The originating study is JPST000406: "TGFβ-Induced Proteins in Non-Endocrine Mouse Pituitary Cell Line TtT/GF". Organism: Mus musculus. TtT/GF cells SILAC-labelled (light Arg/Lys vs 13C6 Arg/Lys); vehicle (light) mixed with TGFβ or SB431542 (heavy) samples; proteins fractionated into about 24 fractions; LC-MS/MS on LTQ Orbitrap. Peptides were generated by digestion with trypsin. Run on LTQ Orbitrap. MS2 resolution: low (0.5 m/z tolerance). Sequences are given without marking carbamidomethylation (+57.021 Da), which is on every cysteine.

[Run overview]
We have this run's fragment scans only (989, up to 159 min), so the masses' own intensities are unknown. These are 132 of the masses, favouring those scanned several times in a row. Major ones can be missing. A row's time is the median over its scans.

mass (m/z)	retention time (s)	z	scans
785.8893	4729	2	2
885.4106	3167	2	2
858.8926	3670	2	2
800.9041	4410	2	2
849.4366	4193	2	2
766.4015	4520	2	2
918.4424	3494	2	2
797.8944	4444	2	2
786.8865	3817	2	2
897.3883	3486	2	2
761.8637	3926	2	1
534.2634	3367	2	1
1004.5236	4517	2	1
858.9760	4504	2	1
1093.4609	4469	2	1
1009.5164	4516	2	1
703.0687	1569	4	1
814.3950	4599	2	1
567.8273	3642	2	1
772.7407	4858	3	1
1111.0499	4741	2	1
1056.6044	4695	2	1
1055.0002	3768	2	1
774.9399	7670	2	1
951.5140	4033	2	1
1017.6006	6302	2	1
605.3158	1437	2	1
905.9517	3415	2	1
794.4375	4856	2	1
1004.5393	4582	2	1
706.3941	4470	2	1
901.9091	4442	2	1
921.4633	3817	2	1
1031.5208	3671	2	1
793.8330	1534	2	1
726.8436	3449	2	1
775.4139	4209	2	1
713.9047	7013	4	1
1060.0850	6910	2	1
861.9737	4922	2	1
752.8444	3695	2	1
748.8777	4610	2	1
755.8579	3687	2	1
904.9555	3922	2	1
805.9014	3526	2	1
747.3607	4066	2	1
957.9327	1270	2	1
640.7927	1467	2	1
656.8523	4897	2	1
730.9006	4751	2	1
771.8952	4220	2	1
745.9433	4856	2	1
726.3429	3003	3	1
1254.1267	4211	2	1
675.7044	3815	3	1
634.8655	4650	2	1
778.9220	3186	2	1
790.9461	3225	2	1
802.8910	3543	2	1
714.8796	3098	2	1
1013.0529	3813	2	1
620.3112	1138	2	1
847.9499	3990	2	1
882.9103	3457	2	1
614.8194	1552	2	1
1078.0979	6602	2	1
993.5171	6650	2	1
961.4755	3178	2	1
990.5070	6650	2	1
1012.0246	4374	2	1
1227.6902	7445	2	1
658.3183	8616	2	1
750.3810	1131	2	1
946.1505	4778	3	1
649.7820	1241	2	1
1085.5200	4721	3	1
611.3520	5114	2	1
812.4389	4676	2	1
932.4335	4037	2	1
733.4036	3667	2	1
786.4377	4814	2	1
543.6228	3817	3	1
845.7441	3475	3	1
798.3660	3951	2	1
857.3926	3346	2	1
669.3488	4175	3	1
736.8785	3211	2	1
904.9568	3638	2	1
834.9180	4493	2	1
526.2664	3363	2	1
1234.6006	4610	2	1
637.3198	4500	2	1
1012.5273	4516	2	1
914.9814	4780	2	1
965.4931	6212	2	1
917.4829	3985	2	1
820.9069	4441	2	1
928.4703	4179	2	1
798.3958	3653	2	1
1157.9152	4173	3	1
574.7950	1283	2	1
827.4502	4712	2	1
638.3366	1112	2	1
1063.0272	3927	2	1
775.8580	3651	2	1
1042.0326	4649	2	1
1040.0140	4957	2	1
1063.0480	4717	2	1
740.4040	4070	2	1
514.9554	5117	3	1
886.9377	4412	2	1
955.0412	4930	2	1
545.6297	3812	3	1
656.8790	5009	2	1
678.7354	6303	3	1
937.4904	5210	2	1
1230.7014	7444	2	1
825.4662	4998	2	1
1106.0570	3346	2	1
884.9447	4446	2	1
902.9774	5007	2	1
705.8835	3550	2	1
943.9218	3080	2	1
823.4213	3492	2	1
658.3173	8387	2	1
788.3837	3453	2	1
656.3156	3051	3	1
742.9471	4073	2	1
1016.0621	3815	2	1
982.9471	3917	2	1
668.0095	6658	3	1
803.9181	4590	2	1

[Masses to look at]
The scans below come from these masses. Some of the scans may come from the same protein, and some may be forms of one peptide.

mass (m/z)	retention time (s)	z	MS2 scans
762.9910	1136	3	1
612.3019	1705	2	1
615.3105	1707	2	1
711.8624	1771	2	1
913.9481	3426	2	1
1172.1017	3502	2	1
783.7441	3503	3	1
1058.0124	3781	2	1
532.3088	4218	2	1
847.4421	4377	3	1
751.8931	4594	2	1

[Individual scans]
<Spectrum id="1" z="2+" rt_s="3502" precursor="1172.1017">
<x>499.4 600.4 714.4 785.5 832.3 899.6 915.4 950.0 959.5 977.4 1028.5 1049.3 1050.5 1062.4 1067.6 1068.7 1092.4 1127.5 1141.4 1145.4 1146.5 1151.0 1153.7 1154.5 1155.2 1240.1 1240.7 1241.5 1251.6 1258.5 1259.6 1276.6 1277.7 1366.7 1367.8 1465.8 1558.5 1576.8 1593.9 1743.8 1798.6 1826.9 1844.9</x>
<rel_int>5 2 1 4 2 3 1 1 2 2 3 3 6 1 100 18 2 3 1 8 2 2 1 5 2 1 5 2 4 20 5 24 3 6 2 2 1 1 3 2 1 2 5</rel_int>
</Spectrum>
Candidate peptides:
- TETITGFQVDAIPANGQTPVQR: 90%
Protein: Fibronectin (Fn1, P11276)
What each peak is: [(499.4, "y(4)"), (600.4, "y(5)"), (785.5, "y(7)"), (959.5, "b(9)-H2O"), (977.4, "b(9)"), (1050.5, "y(10)-NH3"), (1067.6, "y(10)"), (1068.7, "y(10) M+1"), (1145.4, "b(11)-H2O"), (1251.6, "y(12)"), (1258.5, "b(12)-H2O"), (1276.6, "b(12)"), (1277.7, "b(12) M+1"), (1366.7, "y(13)"), (1367.8, "y(13) M+1"), (1465.8, "y(14)"), (1593.9, "y(15)"), (1743.8, "b(17)"), (1826.9, "b(18)-H2O"), (1844.9, "b(18)")]

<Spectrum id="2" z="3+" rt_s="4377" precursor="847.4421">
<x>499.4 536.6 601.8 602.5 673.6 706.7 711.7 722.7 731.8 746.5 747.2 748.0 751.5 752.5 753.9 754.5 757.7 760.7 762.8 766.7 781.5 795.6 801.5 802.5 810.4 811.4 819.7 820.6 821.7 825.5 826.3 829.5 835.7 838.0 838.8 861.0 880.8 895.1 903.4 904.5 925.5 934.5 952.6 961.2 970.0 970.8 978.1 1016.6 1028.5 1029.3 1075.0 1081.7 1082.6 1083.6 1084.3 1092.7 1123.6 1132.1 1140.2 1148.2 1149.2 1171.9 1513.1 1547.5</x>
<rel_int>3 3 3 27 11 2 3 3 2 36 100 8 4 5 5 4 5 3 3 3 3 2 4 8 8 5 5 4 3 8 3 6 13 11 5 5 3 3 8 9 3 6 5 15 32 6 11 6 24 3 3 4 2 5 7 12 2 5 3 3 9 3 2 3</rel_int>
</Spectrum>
Candidate peptides:
- DQLQTFSEEHPVLLTEAPLNPR(+6): 99%
Protein: Alpha-centractin (Actr1a, P61164)
What each peak is: [(602.5, "y(5)"), (673.6, "y(6)"), (802.5, "y(7)"), (810.4, "b(14)-H2O++"), (819.7, "b(14)++"), (903.4, "y(8)"), (904.5, "y(16)++"), (934.5, "b(16)++"), (961.2, "b(17)-H2O++"), (970.0, "b(17)++"), (978.1, "y(17)++"), (1016.6, "y(9)"), (1028.5, "y(18)++"), (1092.7, "y(19)++"), (1132.1, "b(20)++"), (1149.2, "y(20)++")]

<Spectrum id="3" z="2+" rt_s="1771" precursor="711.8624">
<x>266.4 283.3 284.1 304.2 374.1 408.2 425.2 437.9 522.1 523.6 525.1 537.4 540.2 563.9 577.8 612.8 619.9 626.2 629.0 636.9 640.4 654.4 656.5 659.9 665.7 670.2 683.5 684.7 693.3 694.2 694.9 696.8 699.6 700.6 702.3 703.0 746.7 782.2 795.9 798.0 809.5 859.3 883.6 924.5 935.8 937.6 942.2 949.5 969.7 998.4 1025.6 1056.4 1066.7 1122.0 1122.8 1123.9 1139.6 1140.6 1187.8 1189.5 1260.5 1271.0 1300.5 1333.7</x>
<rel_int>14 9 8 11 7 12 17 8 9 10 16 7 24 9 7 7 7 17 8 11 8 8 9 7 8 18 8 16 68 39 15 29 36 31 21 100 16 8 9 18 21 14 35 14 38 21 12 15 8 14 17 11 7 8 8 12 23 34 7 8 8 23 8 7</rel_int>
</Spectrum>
Candidate peptides:
- R(+6)FDDAVVQSDMK(+6): 98%
Protein: Heat shock cognate 71 kDa protein (Hspa8, P63017)
What each peak is: [(266.4, "y(2)-H2O"), (284.1, "y(2)"), (408.2, "b(3)-NH3"), (425.2, "b(3)"), (540.2, "b(4)"), (693.3, "b(6)-NH3"), (694.2, "b(6)-NH3 M+1"), (703.0, "prec-H2O++"), (809.5, "b(7)"), (883.6, "y(8)"), (937.6, "b(8)"), (998.4, "y(9)"), (1139.6, "b(10)"), (1260.5, "y(11)")]

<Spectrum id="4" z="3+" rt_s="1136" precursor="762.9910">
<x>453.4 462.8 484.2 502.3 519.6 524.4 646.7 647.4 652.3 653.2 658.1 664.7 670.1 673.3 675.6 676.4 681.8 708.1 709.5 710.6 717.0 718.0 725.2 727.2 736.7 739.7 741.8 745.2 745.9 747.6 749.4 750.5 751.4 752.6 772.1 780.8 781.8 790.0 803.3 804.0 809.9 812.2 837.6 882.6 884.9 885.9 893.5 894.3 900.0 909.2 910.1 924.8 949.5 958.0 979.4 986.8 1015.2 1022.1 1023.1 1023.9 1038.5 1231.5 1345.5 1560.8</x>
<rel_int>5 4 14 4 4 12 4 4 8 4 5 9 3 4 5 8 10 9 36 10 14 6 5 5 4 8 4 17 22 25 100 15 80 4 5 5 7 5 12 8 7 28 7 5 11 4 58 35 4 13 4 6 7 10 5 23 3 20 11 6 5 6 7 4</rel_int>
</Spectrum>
Candidate peptides:
- EDAGEYECHASNSQGQASAAAK(+6): 99%
Protein: Insulin-like growth factor-binding protein 7 (Igfbp7, Q61581)
What each peak is: [(453.4, "y(5)"), (462.8, "y(10)++"), (484.2, "b(5)-H2O"), (502.3, "b(5)"), (524.4, "y(6)"), (681.8, "y(20)+++"), (709.5, "y(8)"), (710.6, "y(8) M+1"), (717.0, "b(13)-H2O++"), (747.6, "y(15)++"), (790.0, "b(14)++"), (803.3, "y(16)-H2O++ or y(16)-NH3++"), (812.2, "y(16)++"), (837.6, "y(9)"), (884.9, "y(17)-NH3++ or y(17)-H2O++"), (893.5, "y(17)++"), (958.0, "y(18)++"), (986.8, "y(19)++"), (1022.1, "y(20)++"), (1038.5, "y(11)"), (1231.5, "b(11)-H2O"), (1345.5, "b(12)-H2O")]

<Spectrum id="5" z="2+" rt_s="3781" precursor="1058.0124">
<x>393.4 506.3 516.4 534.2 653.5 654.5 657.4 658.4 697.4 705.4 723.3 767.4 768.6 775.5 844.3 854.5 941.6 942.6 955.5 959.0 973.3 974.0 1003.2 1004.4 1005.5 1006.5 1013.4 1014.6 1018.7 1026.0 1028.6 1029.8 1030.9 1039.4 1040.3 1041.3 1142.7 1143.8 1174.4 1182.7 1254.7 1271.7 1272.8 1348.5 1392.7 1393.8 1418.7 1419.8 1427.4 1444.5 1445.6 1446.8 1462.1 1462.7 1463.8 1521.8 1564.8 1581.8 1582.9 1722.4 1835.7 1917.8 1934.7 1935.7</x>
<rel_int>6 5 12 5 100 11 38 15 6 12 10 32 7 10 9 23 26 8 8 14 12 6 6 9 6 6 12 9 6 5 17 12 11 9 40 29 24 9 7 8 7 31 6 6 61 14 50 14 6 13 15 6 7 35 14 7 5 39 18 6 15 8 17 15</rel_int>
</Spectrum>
Candidate peptides:
- VGDYVYFENSSSNPYLVR(+6): 99%
Protein: Metastasis-associated protein MTA2 (Mta2, Q9R190)
What each peak is: [(393.4, "y(3)"), (506.3, "a(5)"), (516.4, "b(5)-H2O"), (534.2, "b(5)"), (653.5, "y(5)"), (654.5, "y(5) M+1"), (697.4, "b(6)"), (767.4, "y(6)"), (768.6, "y(6) M+1"), (844.3, "b(7)"), (854.5, "y(7)"), (941.6, "y(8)"), (942.6, "y(8) M+1"), (955.5, "b(8)-H2O"), (1028.6, "y(9)"), (1029.8, "y(9) M+1"), (1142.7, "y(10)"), (1143.8, "y(10) M+1"), (1174.4, "b(10)"), (1254.7, "y(11)-NH3"), (1271.7, "y(11)"), (1272.8, "y(11) M+1"), (1348.5, "b(12)"), (1418.7, "y(12)"), (1419.8, "y(12) M+1"), (1444.5, "b(13)-H2O"), (1445.6, "b(13)-NH3"), (1462.7, "b(13)"), (1463.8, "b(13) M+1"), (1564.8, "y(13)-NH3"), (1581.8, "y(13)"), (1582.9, "y(13) M+1"), (1835.7, "b(16)"), (1917.8, "b(17)-NH3")]

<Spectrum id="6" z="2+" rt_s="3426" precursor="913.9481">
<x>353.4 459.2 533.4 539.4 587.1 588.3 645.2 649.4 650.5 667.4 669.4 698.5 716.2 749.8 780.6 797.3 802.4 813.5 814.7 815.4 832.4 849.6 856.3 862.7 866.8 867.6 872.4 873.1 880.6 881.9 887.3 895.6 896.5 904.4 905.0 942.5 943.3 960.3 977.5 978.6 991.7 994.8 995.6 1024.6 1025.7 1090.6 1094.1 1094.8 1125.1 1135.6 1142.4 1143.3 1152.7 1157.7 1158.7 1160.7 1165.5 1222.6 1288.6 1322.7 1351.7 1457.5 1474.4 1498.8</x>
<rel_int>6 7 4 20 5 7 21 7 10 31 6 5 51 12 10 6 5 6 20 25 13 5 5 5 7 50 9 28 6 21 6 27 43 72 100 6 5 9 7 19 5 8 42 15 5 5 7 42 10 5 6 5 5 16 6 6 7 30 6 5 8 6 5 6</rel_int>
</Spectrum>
Candidate peptides:
- QAEM(ox)EGAVQSIQGELSK(+6): 99%
Protein: Caveolae-associated protein 1 (Cavin1, O54724)
What each peak is: [(353.4, "y(3)"), (459.2, "b(4)-NH3"), (539.4, "y(5)"), (587.1, "b(5)-H2O"), (588.3, "b(5)-NH3"), (645.2, "b(6)-NH3"), (649.4, "y(6)-H2O"), (650.5, "y(6)-NH3"), (667.4, "y(6)"), (749.8, "y(14)++"), (780.6, "y(7)"), (814.7, "y(15)++"), (815.4, "b(8)-NH3"), (832.4, "b(8)"), (849.6, "y(8)-H2O"), (867.6, "y(8)"), (905.0, "prec-H2O++"), (942.5, "b(9)-H2O"), (960.3, "b(9)"), (978.6, "y(9)-NH3"), (995.6, "y(9)"), (1094.8, "y(10)"), (1160.7, "b(11)"), (1222.6, "y(12)"), (1288.6, "b(12)"), (1351.7, "y(13)"), (1498.8, "y(14)")]

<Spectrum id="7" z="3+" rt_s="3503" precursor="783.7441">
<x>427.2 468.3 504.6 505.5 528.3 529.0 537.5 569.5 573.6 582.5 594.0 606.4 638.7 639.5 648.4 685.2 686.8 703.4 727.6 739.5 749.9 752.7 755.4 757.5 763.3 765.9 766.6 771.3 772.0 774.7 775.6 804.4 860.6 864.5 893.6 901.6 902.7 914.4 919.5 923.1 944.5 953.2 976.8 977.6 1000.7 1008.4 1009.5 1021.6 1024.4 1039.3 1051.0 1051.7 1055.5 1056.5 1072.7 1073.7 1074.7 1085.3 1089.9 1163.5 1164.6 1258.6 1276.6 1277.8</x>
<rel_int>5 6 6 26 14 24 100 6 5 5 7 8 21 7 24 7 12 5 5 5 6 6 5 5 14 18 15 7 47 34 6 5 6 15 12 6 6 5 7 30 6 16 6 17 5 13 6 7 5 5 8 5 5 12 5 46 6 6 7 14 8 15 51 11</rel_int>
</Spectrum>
Against scan 1, the neutral mass is about 6.02 Da heavier. The peaks in common include that scan's b(9) and b(12). Moved by the same mass: scan 1's y(4) to 505.5, y(5) to 606.4, y(10) to 1073.7.
Candidate peptides:
- TETITGFQVDAIPANGQTPVQR(+6): 90%
Protein: Fibronectin (Fn1, P11276)
What each peak is: [(427.2, "b(4)-H2O"), (505.5, "y(4)"), (528.3, "b(5)-H2O"), (537.5, "y(10)++"), (582.5, "b(11)++"), (594.0, "y(11)++"), (606.4, "y(5)"), (638.7, "b(12)++"), (686.8, "y(13)++"), (860.6, "b(8)-H2O"), (893.6, "y(17)-H2O++"), (923.1, "b(18)++"), (953.2, "y(18)++"), (977.6, "b(9)"), (1056.5, "y(10)-NH3"), (1073.7, "y(10)"), (1074.7, "y(10) M+1"), (1085.3, "b(21)++"), (1163.5, "b(11)"), (1164.6, "b(11) M+1"), (1276.6, "b(12)"), (1277.8, "b(12) M+1")]

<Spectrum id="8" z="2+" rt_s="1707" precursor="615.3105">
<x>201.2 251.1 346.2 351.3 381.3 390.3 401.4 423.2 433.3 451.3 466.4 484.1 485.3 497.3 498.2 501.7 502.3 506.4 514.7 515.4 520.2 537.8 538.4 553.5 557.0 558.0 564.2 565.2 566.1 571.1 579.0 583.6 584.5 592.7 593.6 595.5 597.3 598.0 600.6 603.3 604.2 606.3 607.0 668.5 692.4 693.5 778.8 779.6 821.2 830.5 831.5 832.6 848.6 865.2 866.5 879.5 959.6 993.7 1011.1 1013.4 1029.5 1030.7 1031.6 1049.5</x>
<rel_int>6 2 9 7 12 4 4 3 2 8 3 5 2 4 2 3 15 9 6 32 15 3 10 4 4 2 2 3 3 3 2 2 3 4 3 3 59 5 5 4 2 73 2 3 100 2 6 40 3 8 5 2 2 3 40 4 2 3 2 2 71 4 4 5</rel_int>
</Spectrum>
Candidate peptides:
- VTYSSPEDGIR(+6): 99%
Protein: Fibronectin (Fn1, P11276)
What each peak is: [(201.2, "b(2)"), (346.2, "b(3)-H2O"), (351.3, "y(3)"), (381.3, "y(7)-H2O++"), (390.3, "y(7)++"), (433.3, "b(4)-H2O"), (451.3, "b(4)"), (466.4, "y(4)"), (506.4, "y(9)-H2O++"), (515.4, "y(9)++"), (520.2, "b(5)-H2O"), (538.4, "b(5)"), (595.5, "y(5)"), (606.3, "prec-H2O++"), (692.4, "y(6)"), (693.5, "y(6) M+1"), (779.6, "y(7)"), (848.6, "y(8)-H2O"), (866.5, "y(8)"), (879.5, "b(8)"), (1029.5, "y(9)"), (1030.7, "y(9) M+1"), (1049.5, "b(10)")]

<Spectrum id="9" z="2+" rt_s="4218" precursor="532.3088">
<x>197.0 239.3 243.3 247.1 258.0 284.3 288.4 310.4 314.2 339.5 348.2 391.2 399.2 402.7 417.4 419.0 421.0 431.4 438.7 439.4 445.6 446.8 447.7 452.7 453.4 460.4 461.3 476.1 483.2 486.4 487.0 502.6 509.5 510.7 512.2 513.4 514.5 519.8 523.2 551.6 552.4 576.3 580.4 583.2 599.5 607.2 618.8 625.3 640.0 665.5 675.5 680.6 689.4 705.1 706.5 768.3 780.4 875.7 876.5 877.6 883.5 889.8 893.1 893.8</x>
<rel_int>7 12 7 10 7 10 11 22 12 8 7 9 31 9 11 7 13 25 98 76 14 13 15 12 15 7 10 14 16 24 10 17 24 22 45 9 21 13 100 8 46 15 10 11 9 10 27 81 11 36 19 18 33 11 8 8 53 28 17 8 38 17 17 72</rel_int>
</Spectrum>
Candidate peptides:
- GIIDLIEER(+6): 99%
Protein: Elongation factor G, mitochondrial (Gfm1, Q8K0D5)
What each peak is: [(284.3, "b(3)"), (310.4, "y(2)"), (399.2, "b(4)"), (512.2, "b(5)"), (513.4, "b(5) M+1"), (523.2, "prec-H2O++"), (552.4, "y(4)"), (625.3, "b(6)"), (665.5, "y(5)"), (780.4, "y(6)"), (883.5, "b(8)"), (893.8, "y(7)")]

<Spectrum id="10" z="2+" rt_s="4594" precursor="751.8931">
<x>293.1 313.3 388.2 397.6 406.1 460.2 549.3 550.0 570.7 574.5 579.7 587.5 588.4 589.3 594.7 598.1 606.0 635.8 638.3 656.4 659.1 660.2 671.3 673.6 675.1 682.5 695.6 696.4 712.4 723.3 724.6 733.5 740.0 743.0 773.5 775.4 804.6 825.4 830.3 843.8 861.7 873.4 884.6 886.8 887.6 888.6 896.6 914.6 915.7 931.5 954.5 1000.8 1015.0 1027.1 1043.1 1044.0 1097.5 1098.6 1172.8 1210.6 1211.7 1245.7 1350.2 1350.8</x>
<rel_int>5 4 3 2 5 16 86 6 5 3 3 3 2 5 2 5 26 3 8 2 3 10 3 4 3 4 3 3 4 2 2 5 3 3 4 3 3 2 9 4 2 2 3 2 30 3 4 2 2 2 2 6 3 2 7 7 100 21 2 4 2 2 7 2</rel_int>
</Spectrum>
Candidate peptides:
- EYLPIGGLAEFCK(+6): 90%
Protein: Aspartate aminotransferase, mitochondrial (Got2, P05202)
What each peak is: [(293.1, "b(2)"), (313.3, "y(2)"), (388.2, "b(3)-H2O"), (406.1, "b(3)"), (460.2, "y(3)"), (549.3, "y(10)++"), (589.3, "y(4)"), (606.0, "y(11)++"), (660.2, "y(5)"), (712.4, "b(7)-H2O"), (773.5, "y(6)"), (825.4, "b(8)-H2O"), (830.3, "y(7)"), (887.6, "y(8)"), (888.6, "y(8) M+1"), (914.6, "b(9)"), (1097.5, "y(10)"), (1098.6, "y(10) M+1"), (1210.6, "y(11)"), (1211.7, "y(11) M+1")]

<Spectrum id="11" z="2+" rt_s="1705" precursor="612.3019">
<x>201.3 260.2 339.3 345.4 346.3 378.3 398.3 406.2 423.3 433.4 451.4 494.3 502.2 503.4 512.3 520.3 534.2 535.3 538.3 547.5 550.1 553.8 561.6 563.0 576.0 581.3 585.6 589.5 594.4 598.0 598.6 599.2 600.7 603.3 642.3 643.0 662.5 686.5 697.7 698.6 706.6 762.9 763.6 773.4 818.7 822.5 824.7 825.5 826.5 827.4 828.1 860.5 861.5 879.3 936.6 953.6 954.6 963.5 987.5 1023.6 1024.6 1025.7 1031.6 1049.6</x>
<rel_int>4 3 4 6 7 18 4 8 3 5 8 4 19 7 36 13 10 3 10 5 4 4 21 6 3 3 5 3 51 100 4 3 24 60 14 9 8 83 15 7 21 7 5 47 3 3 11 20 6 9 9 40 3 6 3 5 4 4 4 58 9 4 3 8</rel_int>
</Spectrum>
Relative to scan 8, this peptide measures about 6.02 Da lighter. The peaks in common include that scan's b(2), b(4), b(5), b(8) and b(10). Moved by the same mass: scan 8's y(3) to 345.4, y(6) to 686.5, y(7) to 773.4, y(8) to 860.5, y(9) to 1023.6.
Candidate peptides:
- VTYSSPEDGIR: 99%
Protein: Fibronectin (Fn1, P11276)
What each peak is: [(201.3, "b(2)"), (345.4, "y(3)"), (346.3, "b(3)-H2O"), (378.3, "y(7)-H2O++"), (423.3, "a(4)"), (433.4, "b(4)-H2O"), (451.4, "b(4)"), (512.3, "y(9)++"), (520.3, "b(5)-H2O"), (538.3, "b(5)"), (563.0, "y(10)++"), (603.3, "prec-H2O++"), (686.5, "y(6)"), (773.4, "y(7)"), (860.5, "y(8)"), (879.3, "b(8)"), (936.6, "b(9)"), (1023.6, "y(9)"), (1024.6, "y(9) M+1"), (1031.6, "b(10)-H2O"), (1049.6, "b(10)")]

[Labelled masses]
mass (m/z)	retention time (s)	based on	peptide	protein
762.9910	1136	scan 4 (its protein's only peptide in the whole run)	EDAGEYECHASNSQGQASAAAK(+6)	Igfbp7 (rests on one peptide)
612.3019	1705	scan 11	VTYSSPEDGIR	Fn1
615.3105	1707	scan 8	VTYSSPEDGIR(+6)	Fn1
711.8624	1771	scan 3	R(+6)FDDAVVQSDMK(+6)	Hspa8
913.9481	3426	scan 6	QAEM(ox)EGAVQSIQGELSK(+6)	Cavin1
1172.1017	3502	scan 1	TETITGFQVDAIPANGQTPVQR	Fn1
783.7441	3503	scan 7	TETITGFQVDAIPANGQTPVQR(+6)	Fn1
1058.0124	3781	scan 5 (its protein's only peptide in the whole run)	VGDYVYFENSSSNPYLVR(+6)	Mta2 (rests on one peptide)
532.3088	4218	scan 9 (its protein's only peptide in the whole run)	GIIDLIEER(+6)	Gfm1 (rests on one peptide)
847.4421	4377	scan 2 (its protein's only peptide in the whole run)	DQLQTFSEEHPVLLTEAPLNPR(+6)	Actr1a (rests on one peptide)
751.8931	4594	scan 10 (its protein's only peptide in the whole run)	EYLPIGGLAEFCK(+6)	Got2 (rests on one peptide)

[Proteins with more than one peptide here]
- Scans 1, 7, 8 and 11: 2 peptides of Fibronectin (Fn1, P11276). These scans cover residues 1754-1764 and 1928-1949 of its 2477 residues.